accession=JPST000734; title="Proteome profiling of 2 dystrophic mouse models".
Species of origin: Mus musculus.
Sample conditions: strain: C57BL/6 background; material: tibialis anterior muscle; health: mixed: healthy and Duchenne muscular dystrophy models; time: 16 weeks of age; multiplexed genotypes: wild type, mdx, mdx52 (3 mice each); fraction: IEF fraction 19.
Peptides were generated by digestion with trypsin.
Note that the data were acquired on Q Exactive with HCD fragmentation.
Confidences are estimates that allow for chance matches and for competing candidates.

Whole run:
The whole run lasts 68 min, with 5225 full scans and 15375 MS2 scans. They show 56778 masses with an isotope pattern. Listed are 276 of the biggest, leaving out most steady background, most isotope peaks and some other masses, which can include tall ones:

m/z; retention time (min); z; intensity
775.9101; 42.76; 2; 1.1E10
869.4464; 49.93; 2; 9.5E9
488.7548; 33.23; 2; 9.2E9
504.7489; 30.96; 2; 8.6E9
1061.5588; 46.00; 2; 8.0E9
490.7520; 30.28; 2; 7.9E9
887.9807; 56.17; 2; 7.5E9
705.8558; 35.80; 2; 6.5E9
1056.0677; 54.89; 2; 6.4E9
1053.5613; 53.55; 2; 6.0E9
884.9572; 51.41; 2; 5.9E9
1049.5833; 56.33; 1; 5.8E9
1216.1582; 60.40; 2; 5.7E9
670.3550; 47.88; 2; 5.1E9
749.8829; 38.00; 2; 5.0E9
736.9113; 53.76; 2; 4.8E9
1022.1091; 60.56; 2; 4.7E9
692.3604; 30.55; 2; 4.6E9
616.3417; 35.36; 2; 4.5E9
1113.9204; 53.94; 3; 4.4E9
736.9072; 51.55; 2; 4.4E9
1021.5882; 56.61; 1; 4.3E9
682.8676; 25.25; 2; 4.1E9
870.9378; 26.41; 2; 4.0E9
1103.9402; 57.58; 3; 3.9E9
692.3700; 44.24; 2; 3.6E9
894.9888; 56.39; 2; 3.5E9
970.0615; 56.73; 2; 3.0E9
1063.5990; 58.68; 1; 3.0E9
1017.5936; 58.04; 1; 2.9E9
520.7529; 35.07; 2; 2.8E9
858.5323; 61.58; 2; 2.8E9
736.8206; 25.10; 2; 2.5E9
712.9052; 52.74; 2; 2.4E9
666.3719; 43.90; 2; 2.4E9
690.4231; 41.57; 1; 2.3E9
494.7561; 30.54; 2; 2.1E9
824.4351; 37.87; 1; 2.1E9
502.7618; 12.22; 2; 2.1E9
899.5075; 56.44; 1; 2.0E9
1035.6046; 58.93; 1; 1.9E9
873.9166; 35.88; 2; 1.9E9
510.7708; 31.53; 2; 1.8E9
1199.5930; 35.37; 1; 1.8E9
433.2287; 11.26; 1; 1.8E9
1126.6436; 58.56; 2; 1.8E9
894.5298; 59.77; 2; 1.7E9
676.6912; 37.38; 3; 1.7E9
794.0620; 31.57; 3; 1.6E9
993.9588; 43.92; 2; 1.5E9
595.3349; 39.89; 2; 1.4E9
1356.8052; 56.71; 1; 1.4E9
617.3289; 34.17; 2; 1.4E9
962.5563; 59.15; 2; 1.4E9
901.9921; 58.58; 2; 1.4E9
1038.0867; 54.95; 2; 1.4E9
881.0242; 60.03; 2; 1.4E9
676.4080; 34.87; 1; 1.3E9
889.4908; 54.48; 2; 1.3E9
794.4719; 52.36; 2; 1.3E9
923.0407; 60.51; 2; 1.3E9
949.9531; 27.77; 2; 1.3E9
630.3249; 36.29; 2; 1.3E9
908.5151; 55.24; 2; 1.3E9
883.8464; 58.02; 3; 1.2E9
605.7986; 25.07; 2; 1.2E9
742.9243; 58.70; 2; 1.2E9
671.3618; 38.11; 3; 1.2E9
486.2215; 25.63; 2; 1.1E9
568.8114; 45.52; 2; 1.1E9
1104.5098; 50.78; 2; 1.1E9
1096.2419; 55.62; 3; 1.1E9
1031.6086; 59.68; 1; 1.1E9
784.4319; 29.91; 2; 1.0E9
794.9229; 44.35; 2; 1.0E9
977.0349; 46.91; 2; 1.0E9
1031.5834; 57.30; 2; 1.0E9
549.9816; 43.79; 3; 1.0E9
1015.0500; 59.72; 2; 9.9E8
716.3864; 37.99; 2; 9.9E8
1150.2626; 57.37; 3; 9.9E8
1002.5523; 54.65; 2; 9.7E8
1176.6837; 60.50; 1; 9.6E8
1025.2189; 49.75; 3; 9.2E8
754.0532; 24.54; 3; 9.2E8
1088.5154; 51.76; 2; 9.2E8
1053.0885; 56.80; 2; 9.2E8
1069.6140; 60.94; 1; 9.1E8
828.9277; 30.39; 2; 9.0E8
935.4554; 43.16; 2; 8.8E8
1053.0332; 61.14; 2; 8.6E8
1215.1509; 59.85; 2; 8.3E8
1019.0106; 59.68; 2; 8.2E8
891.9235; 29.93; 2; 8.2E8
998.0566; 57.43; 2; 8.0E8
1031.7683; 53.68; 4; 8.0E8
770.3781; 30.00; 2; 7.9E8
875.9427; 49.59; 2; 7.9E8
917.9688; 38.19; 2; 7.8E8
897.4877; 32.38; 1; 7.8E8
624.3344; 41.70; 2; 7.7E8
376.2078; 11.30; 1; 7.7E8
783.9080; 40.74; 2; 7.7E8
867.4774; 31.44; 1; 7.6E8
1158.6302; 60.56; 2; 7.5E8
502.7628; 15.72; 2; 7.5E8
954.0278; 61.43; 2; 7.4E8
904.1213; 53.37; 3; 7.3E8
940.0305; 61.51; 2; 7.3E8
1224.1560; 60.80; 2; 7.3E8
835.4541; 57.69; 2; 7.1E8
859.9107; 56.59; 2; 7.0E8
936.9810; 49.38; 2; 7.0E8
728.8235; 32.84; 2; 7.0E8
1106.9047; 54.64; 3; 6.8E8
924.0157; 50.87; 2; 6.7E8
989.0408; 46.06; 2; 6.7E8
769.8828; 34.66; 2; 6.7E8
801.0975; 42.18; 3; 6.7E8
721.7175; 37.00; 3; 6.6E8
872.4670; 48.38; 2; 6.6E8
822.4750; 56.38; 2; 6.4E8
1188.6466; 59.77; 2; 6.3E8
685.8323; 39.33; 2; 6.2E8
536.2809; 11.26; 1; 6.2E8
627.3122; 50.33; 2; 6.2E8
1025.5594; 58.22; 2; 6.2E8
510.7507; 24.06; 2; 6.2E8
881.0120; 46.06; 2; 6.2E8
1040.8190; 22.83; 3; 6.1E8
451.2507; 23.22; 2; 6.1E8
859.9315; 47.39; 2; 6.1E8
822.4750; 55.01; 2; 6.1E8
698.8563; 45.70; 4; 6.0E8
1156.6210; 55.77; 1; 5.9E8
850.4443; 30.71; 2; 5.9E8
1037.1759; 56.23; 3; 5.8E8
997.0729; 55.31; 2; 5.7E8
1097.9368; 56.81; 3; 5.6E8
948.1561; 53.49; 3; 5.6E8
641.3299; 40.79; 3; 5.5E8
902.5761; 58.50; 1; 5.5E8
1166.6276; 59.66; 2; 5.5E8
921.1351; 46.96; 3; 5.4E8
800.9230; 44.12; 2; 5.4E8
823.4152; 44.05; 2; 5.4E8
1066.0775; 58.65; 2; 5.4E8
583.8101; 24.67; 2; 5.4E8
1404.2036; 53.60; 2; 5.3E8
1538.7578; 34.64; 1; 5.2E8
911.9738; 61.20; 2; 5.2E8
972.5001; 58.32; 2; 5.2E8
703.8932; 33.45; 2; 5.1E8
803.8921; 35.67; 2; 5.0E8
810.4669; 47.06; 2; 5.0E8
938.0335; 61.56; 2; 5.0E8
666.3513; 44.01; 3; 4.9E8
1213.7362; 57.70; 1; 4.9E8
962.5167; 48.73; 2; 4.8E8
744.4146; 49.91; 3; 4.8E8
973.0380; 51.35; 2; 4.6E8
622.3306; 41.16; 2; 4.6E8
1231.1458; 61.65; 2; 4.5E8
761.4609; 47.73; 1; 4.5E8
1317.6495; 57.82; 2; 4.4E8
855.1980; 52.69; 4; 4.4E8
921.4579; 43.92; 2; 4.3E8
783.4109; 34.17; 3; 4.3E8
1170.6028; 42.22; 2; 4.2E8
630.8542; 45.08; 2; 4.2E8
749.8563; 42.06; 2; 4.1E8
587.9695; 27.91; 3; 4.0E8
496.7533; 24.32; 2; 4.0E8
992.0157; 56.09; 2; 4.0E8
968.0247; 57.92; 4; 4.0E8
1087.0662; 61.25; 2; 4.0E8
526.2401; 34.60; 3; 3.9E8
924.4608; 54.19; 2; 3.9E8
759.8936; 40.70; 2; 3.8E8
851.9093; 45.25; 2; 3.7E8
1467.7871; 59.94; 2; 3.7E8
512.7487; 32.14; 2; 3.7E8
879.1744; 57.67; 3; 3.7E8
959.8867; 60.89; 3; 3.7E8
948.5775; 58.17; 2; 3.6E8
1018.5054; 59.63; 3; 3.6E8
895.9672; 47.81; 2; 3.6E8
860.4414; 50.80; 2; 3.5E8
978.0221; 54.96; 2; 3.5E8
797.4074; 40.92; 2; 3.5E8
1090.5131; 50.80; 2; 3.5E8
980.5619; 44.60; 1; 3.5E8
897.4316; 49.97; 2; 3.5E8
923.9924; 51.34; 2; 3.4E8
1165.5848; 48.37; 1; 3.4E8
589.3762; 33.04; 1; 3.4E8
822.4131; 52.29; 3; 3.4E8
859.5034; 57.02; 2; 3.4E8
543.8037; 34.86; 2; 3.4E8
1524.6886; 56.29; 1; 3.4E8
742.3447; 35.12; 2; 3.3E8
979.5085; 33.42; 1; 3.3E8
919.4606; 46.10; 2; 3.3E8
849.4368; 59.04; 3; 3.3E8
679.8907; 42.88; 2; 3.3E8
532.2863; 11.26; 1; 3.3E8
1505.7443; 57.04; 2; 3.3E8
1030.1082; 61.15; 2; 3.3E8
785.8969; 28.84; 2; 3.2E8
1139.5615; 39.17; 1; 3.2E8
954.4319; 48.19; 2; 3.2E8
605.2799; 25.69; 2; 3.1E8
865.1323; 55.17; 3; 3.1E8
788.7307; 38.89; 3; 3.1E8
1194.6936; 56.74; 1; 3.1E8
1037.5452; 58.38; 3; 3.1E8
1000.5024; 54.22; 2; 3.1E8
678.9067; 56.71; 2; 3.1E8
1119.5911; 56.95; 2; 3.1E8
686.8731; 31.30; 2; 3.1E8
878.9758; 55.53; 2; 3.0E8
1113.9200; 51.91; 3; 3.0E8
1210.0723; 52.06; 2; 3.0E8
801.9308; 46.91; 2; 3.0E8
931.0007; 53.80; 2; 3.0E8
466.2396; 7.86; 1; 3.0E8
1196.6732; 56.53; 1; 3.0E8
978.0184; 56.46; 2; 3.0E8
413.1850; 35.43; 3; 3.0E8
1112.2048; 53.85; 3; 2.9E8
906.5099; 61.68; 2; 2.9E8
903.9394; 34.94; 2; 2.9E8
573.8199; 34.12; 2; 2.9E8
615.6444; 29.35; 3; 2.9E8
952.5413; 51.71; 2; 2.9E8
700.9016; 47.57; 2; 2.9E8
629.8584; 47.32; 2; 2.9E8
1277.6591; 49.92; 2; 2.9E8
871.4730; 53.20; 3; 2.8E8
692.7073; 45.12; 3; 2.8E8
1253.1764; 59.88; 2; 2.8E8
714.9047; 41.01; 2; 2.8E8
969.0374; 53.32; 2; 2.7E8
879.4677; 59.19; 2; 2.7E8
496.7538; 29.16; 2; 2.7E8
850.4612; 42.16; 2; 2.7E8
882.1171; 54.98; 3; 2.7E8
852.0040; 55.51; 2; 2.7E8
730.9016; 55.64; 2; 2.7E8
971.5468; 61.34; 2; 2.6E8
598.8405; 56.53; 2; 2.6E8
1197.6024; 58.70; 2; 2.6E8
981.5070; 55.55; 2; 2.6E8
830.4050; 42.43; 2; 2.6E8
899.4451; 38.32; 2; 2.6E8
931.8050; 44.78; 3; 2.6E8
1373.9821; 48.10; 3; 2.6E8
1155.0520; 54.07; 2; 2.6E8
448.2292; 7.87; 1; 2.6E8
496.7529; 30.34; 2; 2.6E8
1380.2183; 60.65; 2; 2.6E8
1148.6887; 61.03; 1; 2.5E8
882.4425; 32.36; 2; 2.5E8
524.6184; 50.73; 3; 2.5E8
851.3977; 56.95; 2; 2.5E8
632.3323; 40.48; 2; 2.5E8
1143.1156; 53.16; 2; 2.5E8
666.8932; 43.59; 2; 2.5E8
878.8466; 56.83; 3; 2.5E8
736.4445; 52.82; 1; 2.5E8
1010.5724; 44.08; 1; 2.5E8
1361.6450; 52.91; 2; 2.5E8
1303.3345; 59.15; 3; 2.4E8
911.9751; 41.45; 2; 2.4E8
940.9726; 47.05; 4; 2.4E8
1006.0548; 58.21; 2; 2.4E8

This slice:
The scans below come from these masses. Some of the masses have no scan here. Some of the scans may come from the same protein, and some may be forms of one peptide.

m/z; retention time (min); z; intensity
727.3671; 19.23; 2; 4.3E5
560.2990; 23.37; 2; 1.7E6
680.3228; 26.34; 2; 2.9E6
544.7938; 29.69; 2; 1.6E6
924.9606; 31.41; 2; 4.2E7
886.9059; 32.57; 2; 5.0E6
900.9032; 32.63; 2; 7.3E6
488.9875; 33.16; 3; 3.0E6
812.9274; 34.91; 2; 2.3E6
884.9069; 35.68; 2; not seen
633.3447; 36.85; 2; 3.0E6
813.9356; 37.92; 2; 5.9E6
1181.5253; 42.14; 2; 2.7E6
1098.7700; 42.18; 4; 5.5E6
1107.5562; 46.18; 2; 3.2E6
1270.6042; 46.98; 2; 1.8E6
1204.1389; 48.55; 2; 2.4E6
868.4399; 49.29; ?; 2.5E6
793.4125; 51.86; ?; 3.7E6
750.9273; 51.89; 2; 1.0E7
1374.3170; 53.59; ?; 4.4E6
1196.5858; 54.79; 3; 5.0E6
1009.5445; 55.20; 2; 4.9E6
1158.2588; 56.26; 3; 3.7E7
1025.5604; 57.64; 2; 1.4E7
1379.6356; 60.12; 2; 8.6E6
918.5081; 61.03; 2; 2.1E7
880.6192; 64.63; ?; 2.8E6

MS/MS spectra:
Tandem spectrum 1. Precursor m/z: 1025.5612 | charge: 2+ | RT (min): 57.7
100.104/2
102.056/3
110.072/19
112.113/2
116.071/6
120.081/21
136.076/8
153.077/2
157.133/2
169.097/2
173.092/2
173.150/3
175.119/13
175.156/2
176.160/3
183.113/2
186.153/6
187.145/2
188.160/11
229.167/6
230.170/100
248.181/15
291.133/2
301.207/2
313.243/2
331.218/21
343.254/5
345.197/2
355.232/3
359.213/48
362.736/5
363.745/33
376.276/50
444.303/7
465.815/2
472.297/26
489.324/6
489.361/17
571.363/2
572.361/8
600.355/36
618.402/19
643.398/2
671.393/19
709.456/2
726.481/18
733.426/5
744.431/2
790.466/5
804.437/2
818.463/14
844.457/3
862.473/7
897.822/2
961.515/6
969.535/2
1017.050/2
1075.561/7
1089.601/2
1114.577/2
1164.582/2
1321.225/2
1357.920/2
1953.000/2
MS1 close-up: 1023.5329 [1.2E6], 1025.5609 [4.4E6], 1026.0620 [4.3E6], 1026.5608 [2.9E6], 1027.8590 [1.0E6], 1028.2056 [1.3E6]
Peaks accounted for:
y1+: 376.28
y2+: 489.36
y3+: 618.40
y4+: 733.43
y5+: 862.47
y7+: 1089.60
b1+: 359.21
b2+: 472.30
b3+: 600.36
b4+: 671.39
b5+: 818.46
b6+: 961.52
b7+: 1075.56
y5-H2O+: 844.46
a1+: 331.22
a2+: 444.30
a3+: 572.36
a4+: 643.40
a5+: 790.47
parent-NH3++: 1017.05
int(FE[+14.0157]): 291.13
imm E: 102.06
imm F: 120.08
whole tag: 230.17
Proposed peptides:
#1 [+229.1629]-ELQAFE[+14.0157]NIEDEIK[+229.1629]: highly likely, 90%
Protein: Calsequestrin-1 (Casq1, O09165)

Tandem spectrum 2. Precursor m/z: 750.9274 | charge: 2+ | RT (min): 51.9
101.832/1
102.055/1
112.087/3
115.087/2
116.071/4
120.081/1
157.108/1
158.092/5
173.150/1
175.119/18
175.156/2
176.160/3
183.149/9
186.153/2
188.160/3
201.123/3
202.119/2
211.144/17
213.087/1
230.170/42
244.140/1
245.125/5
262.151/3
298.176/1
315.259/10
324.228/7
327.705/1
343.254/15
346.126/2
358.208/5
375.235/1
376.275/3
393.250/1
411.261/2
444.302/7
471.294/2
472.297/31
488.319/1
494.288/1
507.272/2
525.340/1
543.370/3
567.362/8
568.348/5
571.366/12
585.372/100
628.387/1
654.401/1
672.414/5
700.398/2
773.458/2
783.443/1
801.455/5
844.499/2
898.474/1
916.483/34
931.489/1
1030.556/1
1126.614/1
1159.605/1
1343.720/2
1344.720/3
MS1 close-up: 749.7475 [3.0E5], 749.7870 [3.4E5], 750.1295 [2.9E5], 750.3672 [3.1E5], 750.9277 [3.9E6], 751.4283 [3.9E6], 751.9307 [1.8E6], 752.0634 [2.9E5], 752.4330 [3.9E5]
Peaks accounted for:
y1+: 175.12
y2+: 262.15
y3+: 375.24
y4+: 488.32
y5+: 585.37
y6+: 700.40
b1+: 343.25
b2+: 472.30
b3+: 571.37
b4+: 672.41
b5+: 801.46
b6+: 916.48
b8+: 1126.61
y1-H2O+: 157.11
y1-NH3+: 158.09
y2-H2O+: 244.14
y2-NH3+: 245.13
y3-NH3+: 358.21
y4-NH3+: 471.29
y5-H2O+: 567.36
y5-NH3+: 568.35
b4-H2O+: 654.40
b5-H2O+: 783.44
b6-H2O+: 898.47
a1+: 315.26
a2+: 444.30
a3+: 543.37
a5+: 773.46
int(PL-CO): 183.15
int(VT): 201.12
int(PL): 211.14
int(DP): 213.09
int(PLL): 324.23
int(TED): 346.13
int(PLLS): 411.26
imm E: 102.06
imm R-NH3: 112.09
whole tag: 230.17
Proposed peptides:
#1 [+229.1629]-LEVTEDPLLSR: almost certain, 99%
Protein: Matrix remodeling-associated protein 8 (Mxra8, Q9DBV4)

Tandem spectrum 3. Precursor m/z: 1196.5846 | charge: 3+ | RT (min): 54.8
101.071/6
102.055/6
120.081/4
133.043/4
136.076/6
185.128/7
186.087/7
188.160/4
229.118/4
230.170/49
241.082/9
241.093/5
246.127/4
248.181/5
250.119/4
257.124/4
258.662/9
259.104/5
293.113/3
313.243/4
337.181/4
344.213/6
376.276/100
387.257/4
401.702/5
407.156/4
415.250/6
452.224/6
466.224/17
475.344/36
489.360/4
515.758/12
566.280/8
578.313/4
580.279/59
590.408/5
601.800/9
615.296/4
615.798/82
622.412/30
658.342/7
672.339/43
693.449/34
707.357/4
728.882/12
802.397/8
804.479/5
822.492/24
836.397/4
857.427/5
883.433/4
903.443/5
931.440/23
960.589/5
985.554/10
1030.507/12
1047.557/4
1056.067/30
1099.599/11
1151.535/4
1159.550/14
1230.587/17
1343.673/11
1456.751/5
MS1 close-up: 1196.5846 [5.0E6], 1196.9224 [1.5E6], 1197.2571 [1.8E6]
Peaks accounted for: no assignments
Proposed peptides: none found

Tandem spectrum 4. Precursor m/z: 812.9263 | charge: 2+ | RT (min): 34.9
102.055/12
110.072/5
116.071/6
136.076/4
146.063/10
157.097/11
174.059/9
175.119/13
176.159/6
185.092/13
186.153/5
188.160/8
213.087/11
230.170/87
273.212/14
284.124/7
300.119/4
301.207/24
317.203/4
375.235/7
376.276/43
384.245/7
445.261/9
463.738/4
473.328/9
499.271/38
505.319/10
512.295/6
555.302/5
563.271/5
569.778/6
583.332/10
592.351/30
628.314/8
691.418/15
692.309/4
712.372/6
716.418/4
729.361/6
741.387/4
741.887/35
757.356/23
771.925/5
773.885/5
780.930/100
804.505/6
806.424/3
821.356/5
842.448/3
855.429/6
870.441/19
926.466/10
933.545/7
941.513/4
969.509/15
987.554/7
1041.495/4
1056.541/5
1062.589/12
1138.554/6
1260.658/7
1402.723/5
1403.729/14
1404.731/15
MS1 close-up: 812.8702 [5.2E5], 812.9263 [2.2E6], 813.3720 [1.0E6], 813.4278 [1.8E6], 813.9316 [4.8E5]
Peaks accounted for:
y1+: 376.28
y2+: 505.32
y3+: 592.35
y4+: 691.42
y5+: 804.51
y6+: 933.55
y7+: 1062.59
b1+: 301.21
b3+: 563.27
b4+: 692.31
b5+: 821.36
y9-CH4SO+: 1260.66
b2-CH4SO+: 384.25
b3-CH4SO+: 499.27
b4-CH4SO+: 628.31
b5-CH4SO+: 757.36
b6-CH4SO+: 870.44
b7-CH4SO+: 969.51
b8-CH4SO+: 1056.54
a1+: 273.21
parent-CH4SO++: 780.93
imm E: 102.06
whole tag: 230.17
Proposed peptides:
#1 [+229.1629]-AM[+15.9949]DEEIVSEK[+229.1629]: almost certain, 99%
Protein: Sodium/hydrogen exchanger 6 (Slc9a6, A1L3P4)

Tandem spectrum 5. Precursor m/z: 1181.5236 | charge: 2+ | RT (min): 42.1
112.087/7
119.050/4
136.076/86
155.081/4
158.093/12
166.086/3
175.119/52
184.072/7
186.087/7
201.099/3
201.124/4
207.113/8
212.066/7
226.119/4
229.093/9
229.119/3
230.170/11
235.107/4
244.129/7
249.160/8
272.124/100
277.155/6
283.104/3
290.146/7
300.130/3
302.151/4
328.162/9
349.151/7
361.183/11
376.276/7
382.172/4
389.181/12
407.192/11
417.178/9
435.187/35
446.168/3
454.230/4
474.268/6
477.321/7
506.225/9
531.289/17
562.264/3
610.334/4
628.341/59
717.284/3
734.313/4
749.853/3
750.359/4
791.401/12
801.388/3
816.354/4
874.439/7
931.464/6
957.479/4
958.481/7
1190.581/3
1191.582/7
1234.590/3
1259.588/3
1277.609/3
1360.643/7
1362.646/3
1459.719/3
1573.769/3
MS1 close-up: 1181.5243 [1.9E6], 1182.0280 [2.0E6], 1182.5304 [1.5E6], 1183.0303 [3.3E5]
Peaks accounted for: no assignments
Proposed peptides: not identified

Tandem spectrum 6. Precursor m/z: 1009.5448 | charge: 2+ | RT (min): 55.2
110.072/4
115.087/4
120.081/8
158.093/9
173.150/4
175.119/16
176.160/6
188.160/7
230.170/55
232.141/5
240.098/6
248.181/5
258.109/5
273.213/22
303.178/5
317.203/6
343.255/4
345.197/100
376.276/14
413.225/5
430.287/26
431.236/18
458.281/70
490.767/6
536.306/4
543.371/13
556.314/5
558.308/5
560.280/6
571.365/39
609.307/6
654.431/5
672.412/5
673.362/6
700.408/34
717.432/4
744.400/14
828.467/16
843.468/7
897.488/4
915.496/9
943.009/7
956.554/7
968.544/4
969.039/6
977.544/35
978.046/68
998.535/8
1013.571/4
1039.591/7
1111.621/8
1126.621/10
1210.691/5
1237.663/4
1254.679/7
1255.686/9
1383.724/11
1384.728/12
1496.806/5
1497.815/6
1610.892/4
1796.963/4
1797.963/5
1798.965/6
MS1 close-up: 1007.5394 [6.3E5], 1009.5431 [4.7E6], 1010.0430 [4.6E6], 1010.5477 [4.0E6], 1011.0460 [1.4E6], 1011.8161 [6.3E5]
Peaks accounted for:
y1+: 175.12
y2+: 232.14
y3+: 303.18
y4+: 431.24
y5+: 560.28
y6+: 673.36
y7+: 744.40
y8+: 843.47
y9+: 956.55
b1+: 345.20
b2+: 458.28
b3+: 571.37
b4+: 700.41
b5+: 828.47
b6+: 915.50
y1-NH3+: 158.09
y4-H2O+: 413.23
y10-CH4SO+: 1039.59
y11-CH4SO+: 1126.62
y12-CH4SO+: 1254.68
y13-CH4SO+: 1383.72
y14-CH4SO+: 1496.81
b6-H2O+: 897.49
b7-CH4SO+: 998.54
b8-CH4SO+: 1111.62
b9-CH4SO+: 1210.69
a1+: 317.20
a2+: 430.29
a3+: 543.37
a4+: 672.41
parent-CH4SO++: 977.54
int(EQ-H2O): 240.10
int(EQ): 258.11
whole tag: 230.17
parent-CH4SO++ isotope: 978.05
y12-CH4SO+ isotope: 1255.69
y13-CH4SO+ isotope: 1384.73
y14-CH4SO+ isotope: 1497.82
Proposed peptides:
#1 [+229.1629]-DLIEQSM[+15.9949]LVALEQAGR: almost certain, 99%
Protein: OTU domain-containing protein 7B (Otud7b, B2RUR8)

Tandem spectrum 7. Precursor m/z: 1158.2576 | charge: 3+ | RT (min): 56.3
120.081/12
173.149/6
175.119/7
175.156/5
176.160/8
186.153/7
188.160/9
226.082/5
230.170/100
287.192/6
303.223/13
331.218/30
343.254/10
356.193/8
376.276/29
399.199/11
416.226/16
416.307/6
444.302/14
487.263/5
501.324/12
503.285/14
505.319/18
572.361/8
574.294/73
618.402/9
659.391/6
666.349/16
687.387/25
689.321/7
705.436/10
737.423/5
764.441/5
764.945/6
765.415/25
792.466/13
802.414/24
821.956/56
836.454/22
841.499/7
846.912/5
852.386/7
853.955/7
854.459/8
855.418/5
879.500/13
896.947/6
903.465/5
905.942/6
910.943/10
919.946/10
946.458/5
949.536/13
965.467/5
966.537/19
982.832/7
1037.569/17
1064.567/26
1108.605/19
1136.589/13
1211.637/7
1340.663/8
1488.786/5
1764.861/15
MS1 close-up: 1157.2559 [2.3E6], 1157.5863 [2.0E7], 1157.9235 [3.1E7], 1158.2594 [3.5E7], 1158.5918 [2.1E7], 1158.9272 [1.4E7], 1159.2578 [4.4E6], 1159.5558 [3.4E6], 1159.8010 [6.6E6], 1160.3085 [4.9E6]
Peaks accounted for:
y1+: 175.12
y4+: 416.23
y5+: 487.26
y6+: 574.29
y7+: 689.32
y8+: 852.39
y9+: 965.47
y17+: 1764.86
b1+: 331.22
b2+: 444.30
b3+: 501.32
b4+: 572.36
b5+: 687.39
b6+: 802.41
b7+: 903.47
b12++: 853.96
y4-NH3+: 399.20
a1+: 303.22
a2+: 416.31
a5+: 659.39
whole tag: 230.17
b12++ isotope: 854.46
Proposed peptides:
#1 [+229.1629]-TLGADDTM[+15.9949]LAK[+229.1629]DPASGIC[+57.0215]TLLYDSAPSGR via the M+2 peak: almost certain, 99%
Protein: Phosphorylase b kinase regulatory subunit alpha, skeletal muscle isoform (Phka1, P18826)

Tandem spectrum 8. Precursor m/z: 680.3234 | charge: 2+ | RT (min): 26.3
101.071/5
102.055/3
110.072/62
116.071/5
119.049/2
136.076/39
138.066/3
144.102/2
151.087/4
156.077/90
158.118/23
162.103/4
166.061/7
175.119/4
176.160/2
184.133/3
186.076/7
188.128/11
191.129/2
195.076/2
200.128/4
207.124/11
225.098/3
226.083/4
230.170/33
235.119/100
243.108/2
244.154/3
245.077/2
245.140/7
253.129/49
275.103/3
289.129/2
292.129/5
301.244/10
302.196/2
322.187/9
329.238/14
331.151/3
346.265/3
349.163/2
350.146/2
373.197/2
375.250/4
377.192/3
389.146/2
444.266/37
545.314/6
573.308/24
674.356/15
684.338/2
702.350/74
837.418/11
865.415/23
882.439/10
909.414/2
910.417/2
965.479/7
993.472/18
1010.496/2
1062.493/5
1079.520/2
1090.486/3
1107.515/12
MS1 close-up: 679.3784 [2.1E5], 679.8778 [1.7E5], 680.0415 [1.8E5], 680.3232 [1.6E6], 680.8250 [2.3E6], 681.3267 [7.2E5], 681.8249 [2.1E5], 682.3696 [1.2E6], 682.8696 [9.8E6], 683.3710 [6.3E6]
Peaks accounted for:
y1+: 156.08
y2+: 253.13
b1+: 329.24
b2+: 444.27
b3+: 573.31
b4+: 702.35
b5+: 865.42
b6+: 993.47
b7+: 1107.52
y1-H2O+: 138.07
y2-H2O+: 235.12
y3-H2O+: 349.16
y3-NH3+: 350.15
b4-H2O+: 684.34
b7-NH3+: 1090.49
a1+: 301.24
a3+: 545.31
a4+: 674.36
a5+: 837.42
a6+: 965.48
a7+: 1079.52
int(QN): 243.11
int(DE): 245.08
int(YQ): 292.13
imm Q: 101.07
imm E: 102.06
imm H: 110.07
imm Y: 136.08
whole tag: 230.17
Proposed peptides:
#1 [+229.1629]-VDEEYQNPH: almost certain, 99%
Protein: Phosphorylase b kinase regulatory subunit alpha, skeletal muscle isoform (Phka1, P18826)

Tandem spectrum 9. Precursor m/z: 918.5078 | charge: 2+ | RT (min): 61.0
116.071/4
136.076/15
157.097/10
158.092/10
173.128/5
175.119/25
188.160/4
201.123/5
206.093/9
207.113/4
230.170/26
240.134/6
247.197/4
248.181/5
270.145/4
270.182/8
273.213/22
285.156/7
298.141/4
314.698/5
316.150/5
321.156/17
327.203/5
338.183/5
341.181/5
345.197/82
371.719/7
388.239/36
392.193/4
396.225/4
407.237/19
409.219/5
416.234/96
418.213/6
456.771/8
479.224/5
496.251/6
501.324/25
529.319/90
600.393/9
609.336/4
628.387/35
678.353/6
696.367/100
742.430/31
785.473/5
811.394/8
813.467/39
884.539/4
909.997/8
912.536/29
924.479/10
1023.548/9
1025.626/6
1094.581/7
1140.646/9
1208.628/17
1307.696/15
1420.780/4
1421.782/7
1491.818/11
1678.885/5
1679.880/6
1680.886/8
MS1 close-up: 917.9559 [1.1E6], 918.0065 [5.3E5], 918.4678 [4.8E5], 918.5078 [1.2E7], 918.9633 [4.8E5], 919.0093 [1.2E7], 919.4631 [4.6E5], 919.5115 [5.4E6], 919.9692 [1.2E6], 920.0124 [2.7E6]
Peaks accounted for:
y1+: 175.12
y2+: 338.18
y3+: 409.22
y4+: 496.25
y5+: 609.34
y6+: 696.37
y7+: 811.39
y8+: 924.48
y9+: 1023.55
y10+: 1094.58
y11+: 1208.63
y12+: 1307.70
y13+: 1420.78
y14+: 1491.82
b1+: 345.20
b2+: 416.23
b3+: 529.32
b4+: 628.39
b5+: 742.43
b6+: 813.47
b7+: 912.54
b8+: 1025.63
b9+: 1140.65
y1-NH3+: 158.09
y2-NH3+: 321.16
y3-NH3+: 392.19
y4-NH3+: 479.22
y6-H2O+: 678.35
a2+: 388.24
a3+: 501.32
a4+: 600.39
a6+: 785.47
a7+: 884.54
parent-NH3++: 910.00
int(SL-CO): 173.13
int(SL): 201.12
int(VNA): 285.16
int(IDS-H2O): 298.14
int(IDS): 316.15
int(LVN): 327.20
imm Y: 136.08
whole tag: 230.17
y13+ isotope: 1421.78
Proposed peptides:
#1 [+229.1629]-DALVNAVIDSLSAYR: almost certain, 99%
Protein: Protein transport protein Sec24A (Sec24a, Q3U2P1)

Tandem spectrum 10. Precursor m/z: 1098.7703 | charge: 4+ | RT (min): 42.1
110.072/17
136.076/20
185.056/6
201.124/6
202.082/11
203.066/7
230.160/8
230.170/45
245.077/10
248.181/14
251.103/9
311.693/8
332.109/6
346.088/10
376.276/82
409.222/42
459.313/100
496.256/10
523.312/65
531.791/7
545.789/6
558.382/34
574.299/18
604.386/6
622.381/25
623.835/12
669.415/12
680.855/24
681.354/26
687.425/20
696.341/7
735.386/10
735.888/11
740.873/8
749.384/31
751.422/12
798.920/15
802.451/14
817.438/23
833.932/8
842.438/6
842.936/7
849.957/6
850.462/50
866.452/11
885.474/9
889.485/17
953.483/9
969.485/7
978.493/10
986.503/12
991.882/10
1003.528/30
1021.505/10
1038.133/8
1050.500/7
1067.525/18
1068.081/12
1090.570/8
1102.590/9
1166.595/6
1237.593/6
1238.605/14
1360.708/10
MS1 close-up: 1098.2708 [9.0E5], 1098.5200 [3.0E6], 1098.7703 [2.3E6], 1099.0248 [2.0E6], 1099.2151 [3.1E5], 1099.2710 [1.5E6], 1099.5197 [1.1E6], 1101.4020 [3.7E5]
Peaks accounted for:
y1+: 376.28
y2+: 523.31
y3+: 622.38
y3++: 311.69
y4+: 751.42
y5+: 866.45
y6+: 953.48
y7+: 1067.53
y8+: 1166.60
b5+: 817.44
b5++: 409.22
b7++: 496.26
b8+: 1090.57
b8++: 545.79
b9++: 574.30
b10++: 623.84
b11+: 1360.71
b11++: 680.86
b12++: 749.38
b13++: 798.92
b14++: 842.44
b22++: 1237.59
y2-CH4SO+: 459.31
y3-CH4SO+: 558.38
y4-CH4SO+: 687.43
y5-CH4SO+: 802.45
y6-CH4SO+: 889.49
y7-CH4SO+: 1003.53
y7-NH3+: 1050.50
y8-CH4SO+: 1102.59
b12-NH3++: 740.87
b17-NH3++: 978.49
b18-H2O++: 1021.51
int(SD-H2O): 185.06
int(SL): 201.12
int(NS): 202.08
int(SD): 203.07
int(ED): 245.08
int(SDE): 332.11
int(DDD): 346.09
imm H: 110.07
imm Y: 136.08
whole tag: 230.17
b11++ isotope: 681.35
b14++ isotope: 842.94
Proposed peptides:
#1 [+229.1629]-RQTSDSSVGVNHVSSTTSLGEDYEDDDLVNSDEVM[+15.9949]K[+229.1629] via the M+2 peak: almost certain, 99%
Protein: Atlastin-2 (Atl2, Q6PA06)

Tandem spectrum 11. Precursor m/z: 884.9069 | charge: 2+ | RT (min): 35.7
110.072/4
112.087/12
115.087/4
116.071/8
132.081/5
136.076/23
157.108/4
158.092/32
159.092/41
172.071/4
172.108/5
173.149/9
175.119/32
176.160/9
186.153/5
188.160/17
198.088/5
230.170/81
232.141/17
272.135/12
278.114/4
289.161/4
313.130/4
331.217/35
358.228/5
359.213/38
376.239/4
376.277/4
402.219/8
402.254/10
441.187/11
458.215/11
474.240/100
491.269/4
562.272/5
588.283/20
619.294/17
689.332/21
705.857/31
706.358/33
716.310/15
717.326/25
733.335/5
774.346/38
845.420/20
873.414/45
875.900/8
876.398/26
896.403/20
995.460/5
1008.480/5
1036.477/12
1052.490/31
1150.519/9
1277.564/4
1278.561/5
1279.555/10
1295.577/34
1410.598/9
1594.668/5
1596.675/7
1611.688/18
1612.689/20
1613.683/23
Peaks accounted for:
y1+: 175.12
y2+: 232.14
y3+: 289.16
y5+: 562.27
y6+: 619.29
y7+: 733.34
y8+: 896.40
y9+: 995.46
y10+: 1052.49
y12+: 1295.58
y13+: 1410.60
b1+: 359.21
b2+: 474.24
b3+: 588.28
b4+: 717.33
b5+: 774.35
b6+: 873.41
b7+: 1036.48
b8+: 1150.52
y1-H2O+: 157.11
y1-NH3+: 158.09
y3-NH3+: 272.14
y4-NH3+: 458.22
y7-NH3+: 716.31
y12-NH3+: 1278.56
a1+: 331.22
a4+: 689.33
a6+: 845.42
a7+: 1008.48
parent-H2O++: 875.90
parent-NH3++: 876.40
int(NG): 172.07
int(YN): 278.11
imm R-NH3: 112.09
imm Y: 136.08
imm W: 159.09
whole tag: 230.17
Proposed peptides:
#1 [+229.1629]-EDNEGVYNGSWGGR: almost certain, 99%
Protein: Alpha-aminoadipic semialdehyde dehydrogenase (Aldh7a1, Q9DBF1)

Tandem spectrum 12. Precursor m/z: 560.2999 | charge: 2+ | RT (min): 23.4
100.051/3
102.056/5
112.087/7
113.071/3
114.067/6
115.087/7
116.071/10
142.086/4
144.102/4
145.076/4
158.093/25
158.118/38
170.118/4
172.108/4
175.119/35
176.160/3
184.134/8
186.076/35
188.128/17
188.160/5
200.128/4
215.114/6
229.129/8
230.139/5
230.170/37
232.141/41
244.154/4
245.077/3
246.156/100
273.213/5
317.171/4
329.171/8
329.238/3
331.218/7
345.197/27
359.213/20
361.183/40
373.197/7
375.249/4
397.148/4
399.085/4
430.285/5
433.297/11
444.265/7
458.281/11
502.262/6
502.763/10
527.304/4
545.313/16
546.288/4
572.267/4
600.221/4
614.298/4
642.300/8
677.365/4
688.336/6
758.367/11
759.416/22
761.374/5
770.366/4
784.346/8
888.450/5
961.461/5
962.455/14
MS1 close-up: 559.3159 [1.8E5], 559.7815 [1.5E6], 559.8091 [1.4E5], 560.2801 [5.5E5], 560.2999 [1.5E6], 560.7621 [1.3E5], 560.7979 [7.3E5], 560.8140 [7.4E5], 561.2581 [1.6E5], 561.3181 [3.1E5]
Peaks accounted for:
y1+: 175.12
y2+: 232.14
y3+: 361.18
y7+: 761.37
b1+: 359.21
b2+: 458.28
b3+: 545.31
b5+: 759.42
b6+: 888.45
y1-NH3+: 158.09
y2-NH3+: 215.11
b3-H2O+: 527.30
a1+: 331.22
a2+: 430.29
imm E: 102.06
imm R-NH3: 112.09
whole tag: 230.17
Proposed peptides:
#1 [+229.1629]-EVSVDEGR: highly likely, 90%
Protein: GTP-binding protein RAD (Rrad, O88667)

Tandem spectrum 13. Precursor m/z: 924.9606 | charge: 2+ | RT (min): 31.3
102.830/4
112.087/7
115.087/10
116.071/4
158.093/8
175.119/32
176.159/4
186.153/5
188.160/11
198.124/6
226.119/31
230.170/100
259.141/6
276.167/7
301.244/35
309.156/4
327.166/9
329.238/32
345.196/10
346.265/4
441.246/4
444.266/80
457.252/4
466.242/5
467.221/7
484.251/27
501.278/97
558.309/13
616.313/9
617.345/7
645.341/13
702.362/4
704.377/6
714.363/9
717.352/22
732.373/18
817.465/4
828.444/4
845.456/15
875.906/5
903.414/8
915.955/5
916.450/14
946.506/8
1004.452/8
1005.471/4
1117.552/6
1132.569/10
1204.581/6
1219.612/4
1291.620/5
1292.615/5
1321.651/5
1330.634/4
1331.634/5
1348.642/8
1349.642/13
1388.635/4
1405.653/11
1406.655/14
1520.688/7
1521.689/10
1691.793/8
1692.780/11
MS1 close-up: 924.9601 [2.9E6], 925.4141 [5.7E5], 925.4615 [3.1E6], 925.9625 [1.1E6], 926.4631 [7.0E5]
Peaks accounted for:
y1+: 175.12
y2+: 276.17
y4+: 501.28
y6+: 717.35
y8+: 903.41
y10+: 1117.55
y11+: 1204.58
y12+: 1291.62
y13+: 1405.65
y14+: 1520.69
b1+: 329.24
b2+: 444.27
b3+: 558.31
b4+: 645.34
b5+: 732.37
b6+: 845.46
b7+: 946.51
b9+: 1132.57
b10+: 1219.61
b11+: 1348.64
y1-NH3+: 158.09
y2-NH3+: 259.14
y4-NH3+: 484.25
y13-NH3+: 1388.64
b5-H2O+: 714.36
b11-H2O+: 1330.63
a1+: 301.24
a4+: 617.35
a5+: 704.38
a6+: 817.47
parent-H2O++: 915.96
parent-NH3++: 916.45
int(PQ-CO): 198.12
int(PQ): 226.12
int(PQT-H2O): 309.16
int(PQT): 327.17
imm R-NH3: 112.09
whole tag: 230.17
y12+ isotope: 1292.62
b11-H2O+ isotope: 1331.63
y13+ isotope: 1406.66
y14+ isotope: 1521.69
Proposed peptides:
#1 [+229.1629]-VDNSSLTGESEPQTR: almost certain, 99%
Protein: Sodium/potassium-transporting ATPase subunit alpha-2 (Atp1a2, Q6PIE5) (or a close relative)

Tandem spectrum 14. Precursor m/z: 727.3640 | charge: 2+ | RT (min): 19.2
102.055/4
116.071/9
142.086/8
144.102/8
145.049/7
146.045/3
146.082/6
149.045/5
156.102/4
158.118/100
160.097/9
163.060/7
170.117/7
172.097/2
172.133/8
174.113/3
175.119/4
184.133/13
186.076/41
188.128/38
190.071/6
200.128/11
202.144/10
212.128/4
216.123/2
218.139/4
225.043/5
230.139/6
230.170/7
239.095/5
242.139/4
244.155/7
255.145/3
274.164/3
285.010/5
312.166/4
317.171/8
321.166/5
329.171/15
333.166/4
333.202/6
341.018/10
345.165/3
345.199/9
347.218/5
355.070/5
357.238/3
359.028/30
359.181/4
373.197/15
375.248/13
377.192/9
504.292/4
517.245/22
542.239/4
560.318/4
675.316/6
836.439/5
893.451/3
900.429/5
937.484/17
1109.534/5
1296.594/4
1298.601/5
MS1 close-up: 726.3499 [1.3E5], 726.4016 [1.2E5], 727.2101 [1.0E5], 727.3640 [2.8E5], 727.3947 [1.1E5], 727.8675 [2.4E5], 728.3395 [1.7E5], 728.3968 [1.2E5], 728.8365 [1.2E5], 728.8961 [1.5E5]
Peaks accounted for:
y1+: 175.12
y9+: 836.44
y10+: 937.48
y12+: 1109.53
b1+: 345.20
b3+: 517.25
b5+: 675.32
b8+: 900.43
y2-NH3+: 255.15
y3-NH3+: 312.17
whole tag: 230.17
Proposed peptides:
#1 [+229.1629]-DGDTGPAGPQGPR: highly likely, 90%
Protein: Collagen, type XXII, alpha 1 (Col22a1, E9Q7P1)

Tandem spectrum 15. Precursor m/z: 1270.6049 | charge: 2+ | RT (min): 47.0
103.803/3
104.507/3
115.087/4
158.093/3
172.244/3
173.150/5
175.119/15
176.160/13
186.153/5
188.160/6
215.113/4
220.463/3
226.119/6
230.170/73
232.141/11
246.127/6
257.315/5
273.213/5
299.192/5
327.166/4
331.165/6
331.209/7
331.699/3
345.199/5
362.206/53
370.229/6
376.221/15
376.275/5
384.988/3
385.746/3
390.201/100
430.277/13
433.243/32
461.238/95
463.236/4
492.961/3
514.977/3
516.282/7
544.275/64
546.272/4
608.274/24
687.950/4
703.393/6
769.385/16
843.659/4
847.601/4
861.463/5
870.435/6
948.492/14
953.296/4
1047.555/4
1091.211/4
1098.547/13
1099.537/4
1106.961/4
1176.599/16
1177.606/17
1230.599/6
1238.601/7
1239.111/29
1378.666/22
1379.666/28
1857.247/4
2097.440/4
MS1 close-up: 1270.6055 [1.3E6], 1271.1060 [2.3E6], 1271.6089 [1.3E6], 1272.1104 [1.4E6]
Peaks accounted for:
y1+: 175.12
y2+: 232.14
y3+: 331.21
y4+: 430.28
y6+: 703.39
y8+: 861.46
y9+: 948.49
y10+: 1047.56
y11+: 1176.60
y13+: 1378.67
b1+: 390.20
b2+: 461.24
b3+: 608.27
y1-NH3+: 158.09
y2-NH3+: 215.11
b3-CH4SO+: 544.28
b5-CH4SO+: 769.39
b6-CH4SO+: 870.44
b8-CH4SO+: 1098.55
a1+: 362.21
a2+: 433.24
parent-CH4SO++: 1238.60
int(PQ): 226.12
int(PQT): 327.17
whole tag: 230.17
y11+ isotope: 1177.61
y13+ isotope: 1379.67
Proposed peptides:
#1 [+229.1629]-C[+57.0215]AM[+15.9949]PQTLDSDEVSSAC[+57.0215]IVVGR: almost certain, 99%
Protein: Protein FAM234A (Fam234a, Q8C0Z1)

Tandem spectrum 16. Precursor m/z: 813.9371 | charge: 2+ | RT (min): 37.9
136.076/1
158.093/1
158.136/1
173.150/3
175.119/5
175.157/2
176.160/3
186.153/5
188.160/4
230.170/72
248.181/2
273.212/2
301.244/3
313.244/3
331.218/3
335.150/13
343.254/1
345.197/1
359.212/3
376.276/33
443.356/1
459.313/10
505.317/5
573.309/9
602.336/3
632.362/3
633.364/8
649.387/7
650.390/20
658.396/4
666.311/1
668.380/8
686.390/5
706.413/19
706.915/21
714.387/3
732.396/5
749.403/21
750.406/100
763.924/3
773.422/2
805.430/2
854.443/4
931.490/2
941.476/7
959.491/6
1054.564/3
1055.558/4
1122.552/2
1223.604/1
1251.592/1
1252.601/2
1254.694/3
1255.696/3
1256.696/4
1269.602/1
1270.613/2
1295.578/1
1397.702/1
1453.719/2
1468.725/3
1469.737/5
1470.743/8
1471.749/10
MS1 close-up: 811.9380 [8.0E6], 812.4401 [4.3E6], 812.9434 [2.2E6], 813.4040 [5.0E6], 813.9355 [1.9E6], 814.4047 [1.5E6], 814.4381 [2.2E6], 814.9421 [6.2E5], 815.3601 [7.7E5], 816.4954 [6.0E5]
Peaks accounted for:
y1+: 376.28
y2+: 505.32
y3+: 668.38
y5+: 854.44
y6+: 941.48
y7+: 1054.56
b1+: 345.20
b2+: 573.31
b3+: 686.39
b4+: 773.42
b6+: 959.49
b7+: 1122.55
b8+: 1251.59
a3+: 658.40
a6+: 931.49
a8+: 1223.60
imm Y: 136.08
whole tag: 230.17
Proposed peptides:
#1 [+229.1629]-DK[+100.0160]LSGEYEK[+229.1629]: highly likely, 90%
Protein: Heat shock 70 kDa protein 4 (Hspa4, Q61316)

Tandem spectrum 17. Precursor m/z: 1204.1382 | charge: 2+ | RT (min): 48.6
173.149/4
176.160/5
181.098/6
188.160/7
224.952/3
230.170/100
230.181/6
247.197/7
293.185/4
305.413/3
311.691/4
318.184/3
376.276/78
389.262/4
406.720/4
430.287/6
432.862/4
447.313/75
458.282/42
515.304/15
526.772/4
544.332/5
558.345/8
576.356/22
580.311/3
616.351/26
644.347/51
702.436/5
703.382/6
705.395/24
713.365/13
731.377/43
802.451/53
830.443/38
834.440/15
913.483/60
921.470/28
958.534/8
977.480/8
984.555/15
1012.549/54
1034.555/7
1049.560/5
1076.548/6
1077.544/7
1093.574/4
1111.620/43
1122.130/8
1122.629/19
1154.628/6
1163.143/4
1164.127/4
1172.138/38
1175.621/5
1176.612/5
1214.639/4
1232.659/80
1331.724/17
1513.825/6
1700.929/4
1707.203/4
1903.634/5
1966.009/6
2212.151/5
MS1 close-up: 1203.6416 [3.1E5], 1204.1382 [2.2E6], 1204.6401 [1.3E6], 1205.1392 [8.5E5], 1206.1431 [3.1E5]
Peaks accounted for:
y1+: 376.28
y2+: 447.31
y3+: 576.36
y4+: 705.40
y5+: 834.44
y6+: 921.47
y7+: 1034.56
y9+: 1232.66
y10+: 1331.72
b1+: 458.28
b2+: 515.30
b3+: 644.35
b4+: 731.38
b5+: 830.44
b6+: 977.48
b7+: 1076.55
b8+: 1175.62
y3-H2O+: 558.35
y9-H2O+: 1214.64
y12-CH4SO+: 1513.83
b4-H2O+: 713.37
b6-CH4SO+: 913.48
b7-CH4SO+: 1012.55
b8-CH4SO+: 1111.62
a1+: 430.29
a3+: 616.35
a4+: 703.38
a5+: 802.45
parent-CH4SO++: 1172.14
whole tag: 230.17
b7+ isotope: 1077.54
Proposed peptides:
#1 [+229.1629]-K[+100.0160]GESVM[+15.9949]VVPTLSEEEAK[+229.1629]: highly likely, 90%
Protein: Peroxiredoxin-6 (Prdx6, O08709)

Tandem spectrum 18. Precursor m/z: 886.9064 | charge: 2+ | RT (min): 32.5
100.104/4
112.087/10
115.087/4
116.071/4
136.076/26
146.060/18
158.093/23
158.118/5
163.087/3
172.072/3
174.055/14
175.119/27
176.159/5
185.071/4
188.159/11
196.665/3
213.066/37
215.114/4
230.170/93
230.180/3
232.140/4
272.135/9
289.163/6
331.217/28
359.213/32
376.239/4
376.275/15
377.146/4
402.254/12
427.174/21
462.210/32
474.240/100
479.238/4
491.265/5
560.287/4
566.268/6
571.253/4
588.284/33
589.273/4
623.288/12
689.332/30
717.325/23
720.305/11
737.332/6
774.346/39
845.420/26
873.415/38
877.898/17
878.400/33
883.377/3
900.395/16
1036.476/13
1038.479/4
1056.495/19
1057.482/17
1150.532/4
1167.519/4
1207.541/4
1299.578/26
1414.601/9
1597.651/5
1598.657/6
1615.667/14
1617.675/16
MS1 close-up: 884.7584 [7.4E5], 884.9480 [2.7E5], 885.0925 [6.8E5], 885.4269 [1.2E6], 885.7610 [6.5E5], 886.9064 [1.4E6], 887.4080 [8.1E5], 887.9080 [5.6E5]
Compared with scan 11, this peptide measures about 4.00 Da heavier. Recurring here: that scan's b4+, b5+, b6+, b7+, b8+, y1+, y2+ and y3+. Shifted by that mass: scan 11's y5+ to 566.27, y6+ to 623.29, y7+ to 737.33, y8+ to 900.40, y10+ to 1056.50.
Peaks accounted for:
y1+: 175.12
y2+: 232.14
y3+: 289.16
y4+: 479.24
y5+: 566.27
y6+: 623.29
y7+: 737.33
y8+: 900.40
y10+: 1056.50
y12+: 1299.58
y13+: 1414.60
b1+: 359.21
b2+: 474.24
b3+: 588.28
b4+: 717.33
b5+: 774.35
b6+: 873.42
b7+: 1036.48
b8+: 1150.53
b9+: 1207.54
y1-NH3+: 158.09
y2-NH3+: 215.11
y3-NH3+: 272.14
y4-NH3+: 462.21
y7-NH3+: 720.31
y8-NH3+: 883.38
y10-H2O+: 1038.48
y11-H2O+: 1167.52
b3-NH3+: 571.25
a1+: 331.22
a3+: 560.29
a4+: 689.33
a6+: 845.42
parent-H2O++: 877.90
parent-NH3++: 878.40
int(NG): 172.07
imm R-NH3: 112.09
imm Y: 136.08
whole tag: 230.17
Proposed peptides:
#1 [+229.1629]-EDNEGVYNGSW[+3.9949]GGR: highly likely, 90%
Protein: Alpha-aminoadipic semialdehyde dehydrogenase (Aldh7a1, Q9DBF1)

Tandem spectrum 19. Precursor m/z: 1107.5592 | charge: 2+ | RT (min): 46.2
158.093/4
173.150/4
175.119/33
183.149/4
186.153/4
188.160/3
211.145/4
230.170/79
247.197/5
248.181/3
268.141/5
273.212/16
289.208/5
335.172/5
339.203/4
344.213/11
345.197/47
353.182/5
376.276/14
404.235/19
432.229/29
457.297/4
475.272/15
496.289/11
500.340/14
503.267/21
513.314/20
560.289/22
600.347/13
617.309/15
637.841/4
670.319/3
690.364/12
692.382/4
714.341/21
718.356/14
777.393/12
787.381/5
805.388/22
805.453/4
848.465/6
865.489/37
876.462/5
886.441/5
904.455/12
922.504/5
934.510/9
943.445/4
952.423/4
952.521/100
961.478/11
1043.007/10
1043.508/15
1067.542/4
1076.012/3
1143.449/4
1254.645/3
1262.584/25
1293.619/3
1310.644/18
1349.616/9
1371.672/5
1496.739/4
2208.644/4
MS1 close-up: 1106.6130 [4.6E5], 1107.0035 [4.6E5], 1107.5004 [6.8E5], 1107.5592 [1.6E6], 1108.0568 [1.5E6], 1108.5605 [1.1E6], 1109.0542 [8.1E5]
Peaks accounted for:
y1+: 175.12
y4+: 513.31
y5+: 600.35
y8+: 865.49
y9+: 952.52
y10+: 1067.54
y12+: 1310.64
y14+: 1496.74
b1+: 345.20
b2+: 432.23
b3+: 503.27
b4+: 560.29
b5+: 617.31
b6+: 718.36
b7+: 805.39
b8+: 904.46
b9+: 961.48
b11+: 1262.58
b12+: 1349.62
y1-NH3+: 158.09
y4-NH3+: 496.29
y8-NH3+: 848.47
y9-H2O+: 934.51
y12-NH3+: 1293.62
b7-H2O+: 787.38
b8-H2O+: 886.44
a2+: 404.24
a3+: 475.27
a6+: 690.36
a7+: 777.39
a8+: 876.46
int(PL-CO): 183.15
int(PL): 211.15
int(PLQ): 339.20
int(SPPA): 353.18
whole tag: 230.17
Proposed peptides:
#1 [+229.1629]-N[+0.9840]SAGGTSVGWDSPPASPLQR: almost certain, 99%
Protein: Alpha-1-syntrophin (Snta1, Q61234)

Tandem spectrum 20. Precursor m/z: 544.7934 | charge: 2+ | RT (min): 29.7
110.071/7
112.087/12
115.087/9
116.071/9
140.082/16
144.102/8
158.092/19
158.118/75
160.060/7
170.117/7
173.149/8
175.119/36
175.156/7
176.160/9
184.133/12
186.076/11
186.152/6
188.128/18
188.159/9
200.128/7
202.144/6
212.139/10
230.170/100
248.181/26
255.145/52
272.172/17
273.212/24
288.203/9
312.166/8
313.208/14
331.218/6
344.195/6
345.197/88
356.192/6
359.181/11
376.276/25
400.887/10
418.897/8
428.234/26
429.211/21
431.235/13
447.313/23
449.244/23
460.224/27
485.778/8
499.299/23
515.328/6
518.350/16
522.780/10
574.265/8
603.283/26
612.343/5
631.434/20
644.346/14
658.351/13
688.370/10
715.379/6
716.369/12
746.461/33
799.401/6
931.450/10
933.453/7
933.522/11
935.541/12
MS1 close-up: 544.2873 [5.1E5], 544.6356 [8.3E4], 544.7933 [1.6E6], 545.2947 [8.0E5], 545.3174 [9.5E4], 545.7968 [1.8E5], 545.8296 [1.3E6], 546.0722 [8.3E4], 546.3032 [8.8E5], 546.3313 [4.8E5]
Peaks accounted for: no assignments
Proposed peptides: not identified

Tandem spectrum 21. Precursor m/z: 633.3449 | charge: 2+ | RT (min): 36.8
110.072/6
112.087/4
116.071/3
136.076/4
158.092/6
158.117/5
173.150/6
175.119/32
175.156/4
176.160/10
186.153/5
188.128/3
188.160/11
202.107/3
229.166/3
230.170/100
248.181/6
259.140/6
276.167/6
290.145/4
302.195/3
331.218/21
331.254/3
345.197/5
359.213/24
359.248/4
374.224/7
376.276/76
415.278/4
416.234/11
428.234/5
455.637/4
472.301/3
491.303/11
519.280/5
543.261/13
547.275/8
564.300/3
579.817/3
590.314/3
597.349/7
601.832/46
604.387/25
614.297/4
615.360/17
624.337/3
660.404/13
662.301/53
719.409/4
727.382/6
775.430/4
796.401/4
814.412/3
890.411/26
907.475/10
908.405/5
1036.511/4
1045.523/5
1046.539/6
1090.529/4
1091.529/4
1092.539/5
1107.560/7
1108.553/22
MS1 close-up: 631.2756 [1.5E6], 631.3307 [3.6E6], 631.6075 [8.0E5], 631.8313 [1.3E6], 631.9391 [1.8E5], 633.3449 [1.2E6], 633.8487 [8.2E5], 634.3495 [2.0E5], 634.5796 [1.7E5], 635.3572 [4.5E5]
Peaks accounted for:
y1+: 376.28
y2+: 491.30
y3+: 604.39
y4+: 719.41
y6+: 907.48
b1+: 359.21
b2+: 416.23
b3+: 547.28
b4+: 662.30
b6+: 890.41
y1-NH3+: 359.25
a1+: 331.22
a3+: 519.28
parent-H2O++: 624.34
whole tag: 230.17
Proposed peptides:
#1 [+229.1629]-EGMDLDK[+229.1629]: almost certain, 99%
Protein: F-box only protein 40 (Fbxo40, P62932)

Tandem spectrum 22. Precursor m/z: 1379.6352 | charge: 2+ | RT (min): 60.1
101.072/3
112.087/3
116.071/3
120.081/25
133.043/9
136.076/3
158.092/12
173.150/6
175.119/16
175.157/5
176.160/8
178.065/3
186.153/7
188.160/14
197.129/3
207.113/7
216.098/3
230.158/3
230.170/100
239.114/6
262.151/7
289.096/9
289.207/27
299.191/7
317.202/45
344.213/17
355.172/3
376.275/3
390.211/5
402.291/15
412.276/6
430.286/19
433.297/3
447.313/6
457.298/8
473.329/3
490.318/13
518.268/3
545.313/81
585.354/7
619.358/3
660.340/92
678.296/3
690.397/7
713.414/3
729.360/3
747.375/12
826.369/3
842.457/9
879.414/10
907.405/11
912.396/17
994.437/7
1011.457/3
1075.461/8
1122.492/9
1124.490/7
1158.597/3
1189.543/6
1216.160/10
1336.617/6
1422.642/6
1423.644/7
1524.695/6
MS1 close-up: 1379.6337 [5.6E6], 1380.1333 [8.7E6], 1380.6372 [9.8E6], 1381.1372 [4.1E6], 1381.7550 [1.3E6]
Peaks accounted for:
y1+: 175.12
y2+: 262.15
y3+: 390.21
y4+: 518.27
y5+: 678.30
y7+: 912.40
y8+: 1075.46
y11+: 1422.64
b1+: 317.20
b2+: 430.29
b3+: 545.31
b4+: 660.34
b5+: 747.38
b6+: 907.41
b7+: 994.44
b8+: 1122.49
b10+: 1336.62
b11+: 1423.64
y1-NH3+: 158.09
b2-H2O+: 412.28
b5-H2O+: 729.36
a1+: 289.21
a2+: 402.29
a6+: 879.41
int(SQ): 216.10
int(C[+57.0215]Q): 289.10
imm Q: 101.07
imm R-NH3: 112.09
imm F: 120.08
imm C(cam): 133.04
imm Y: 136.08
whole tag: 230.17
Proposed peptides:
#1 [+229.1629]-SLDDSC[+57.0215]SQLTSFLYSFC[+57.0215]QQSR: almost certain, 99%
Protein: Glycogen [starch] synthase, muscle (Gys1, Q9Z1E4)

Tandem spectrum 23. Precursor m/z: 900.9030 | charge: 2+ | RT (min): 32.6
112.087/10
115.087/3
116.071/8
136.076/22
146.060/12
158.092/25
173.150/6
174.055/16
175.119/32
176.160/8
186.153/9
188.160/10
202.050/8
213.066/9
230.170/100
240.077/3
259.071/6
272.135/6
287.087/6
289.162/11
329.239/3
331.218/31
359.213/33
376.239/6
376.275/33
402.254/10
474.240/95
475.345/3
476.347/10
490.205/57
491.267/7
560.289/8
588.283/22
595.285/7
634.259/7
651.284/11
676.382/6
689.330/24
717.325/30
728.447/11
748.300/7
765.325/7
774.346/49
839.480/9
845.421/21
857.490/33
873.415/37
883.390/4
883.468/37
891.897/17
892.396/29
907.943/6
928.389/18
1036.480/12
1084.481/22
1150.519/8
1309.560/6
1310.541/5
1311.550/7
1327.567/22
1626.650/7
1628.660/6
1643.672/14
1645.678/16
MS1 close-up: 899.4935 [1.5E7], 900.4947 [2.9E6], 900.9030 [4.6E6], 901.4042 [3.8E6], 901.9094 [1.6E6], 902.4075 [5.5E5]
Against scan 11, the neutral mass is about 31.99 Da heavier. Recurring here: scan 11's b3+, b4+, b5+, b6+, b7+, b8+, y1+ and y3+. Shifted by that mass: scan 11's y6+ to 651.28, y7+ to 765.33, y8+ to 928.39, y10+ to 1084.48, y12+ to 1327.57.
Peaks accounted for:
y1+: 175.12
y3+: 289.16
y6+: 651.28
y7+: 765.33
y8+: 928.39
y10+: 1084.48
y12+: 1327.57
b1+: 359.21
b2+: 474.24
b3+: 588.28
b4+: 717.33
b5+: 774.35
b6+: 873.42
b7+: 1036.48
b8+: 1150.52
y1-NH3+: 158.09
y3-NH3+: 272.14
y4-NH3+: 490.21
y6-NH3+: 634.26
y7-NH3+: 748.30
y12-H2O+: 1309.56
y12-NH3+: 1310.54
a1+: 331.22
a3+: 560.29
a4+: 689.33
a6+: 845.42
parent-H2O++: 891.90
parent-NH3++: 892.40
imm R-NH3: 112.09
imm Y: 136.08
whole tag: 230.17
y12-NH3+ isotope: 1311.55
Proposed peptides:
#1 [+229.1629]-EDNEGVYNGSW[+31.9898]GGR: highly likely, 90%
Protein: Alpha-aminoadipic semialdehyde dehydrogenase (Aldh7a1, Q9DBF1)

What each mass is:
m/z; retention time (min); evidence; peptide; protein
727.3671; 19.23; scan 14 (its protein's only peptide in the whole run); [+229.1629]-DGDTGPAGPQGPR; Col22a1 (rests on one peptide)
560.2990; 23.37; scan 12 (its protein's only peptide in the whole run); [+229.1629]-EVSVDEGR; Rrad (rests on one peptide)
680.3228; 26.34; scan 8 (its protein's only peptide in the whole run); [+229.1629]-VDEEYQNPH; Phka1 (rests on one peptide)
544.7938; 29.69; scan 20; unknown; -
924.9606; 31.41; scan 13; [+229.1629]-VDNSSLTGESEPQTR; Atp1a2 (or a close relative)
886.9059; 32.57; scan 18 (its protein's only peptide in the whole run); [+229.1629]-EDNEGVYNGSW[+3.9949]GGR; Aldh7a1 (rests on one peptide)
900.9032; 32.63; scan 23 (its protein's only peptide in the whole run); [+229.1629]-EDNEGVYNGSW[+31.9898]GGR; Aldh7a1 (rests on one peptide)
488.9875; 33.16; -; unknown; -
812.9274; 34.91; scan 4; [+229.1629]-AM[+15.9949]DEEIVSEK[+229.1629]; Slc9a6
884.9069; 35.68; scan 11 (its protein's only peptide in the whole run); [+229.1629]-EDNEGVYNGSWGGR; Aldh7a1 (rests on one peptide)
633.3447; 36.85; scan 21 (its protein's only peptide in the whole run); [+229.1629]-EGMDLDK[+229.1629]; Fbxo40 (rests on one peptide)
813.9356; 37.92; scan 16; [+229.1629]-DK[+100.0160]LSGEYEK[+229.1629]; Hspa4
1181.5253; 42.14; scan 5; unknown; -
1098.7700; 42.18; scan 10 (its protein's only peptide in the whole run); [+229.1629]-RQTSDSSVGVNHVSSTTSLGEDYEDDDLVNSDEVM[+15.9949]K[+229.1629] via the M+2 peak; Atl2 (rests on one peptide)
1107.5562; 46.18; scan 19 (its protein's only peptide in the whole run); [+229.1629]-N[+0.9840]SAGGTSVGWDSPPASPLQR; Snta1 (rests on one peptide)
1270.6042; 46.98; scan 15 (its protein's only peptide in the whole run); [+229.1629]-C[+57.0215]AM[+15.9949]PQTLDSDEVSSAC[+57.0215]IVVGR; Fam234a (rests on one peptide)
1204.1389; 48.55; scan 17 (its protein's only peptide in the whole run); [+229.1629]-K[+100.0160]GESVM[+15.9949]VVPTLSEEEAK[+229.1629]; Prdx6 (rests on one peptide)
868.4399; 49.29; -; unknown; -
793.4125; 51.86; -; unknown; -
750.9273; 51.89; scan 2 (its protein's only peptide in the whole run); [+229.1629]-LEVTEDPLLSR; Mxra8 (rests on one peptide)
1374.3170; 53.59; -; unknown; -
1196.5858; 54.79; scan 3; unknown; -
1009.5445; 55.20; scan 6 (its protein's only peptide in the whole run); [+229.1629]-DLIEQSM[+15.9949]LVALEQAGR; Otud7b (rests on one peptide)
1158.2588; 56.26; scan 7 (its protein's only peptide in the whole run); [+229.1629]-TLGADDTM[+15.9949]LAK[+229.1629]DPASGIC[+57.0215]TLLYDSAPSGR via the M+2 peak; Phka1 (rests on one peptide)
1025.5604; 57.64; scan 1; [+229.1629]-ELQAFE[+14.0157]NIEDEIK[+229.1629]; Casq1
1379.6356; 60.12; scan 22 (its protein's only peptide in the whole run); [+229.1629]-SLDDSC[+57.0215]SQLTSFLYSFC[+57.0215]QQSR; Gys1 (rests on one peptide)
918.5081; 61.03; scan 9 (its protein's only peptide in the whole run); [+229.1629]-DALVNAVIDSLSAYR; Sec24a (rests on one peptide)
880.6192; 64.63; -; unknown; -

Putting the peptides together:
- Scans 7 and 8: 2 peptides of Phosphorylase b kinase regulatory subunit alpha, skeletal muscle isoform (Phka1, P18826). These scans cover residues 380-388 and 1186-1214 of its 1241 residues.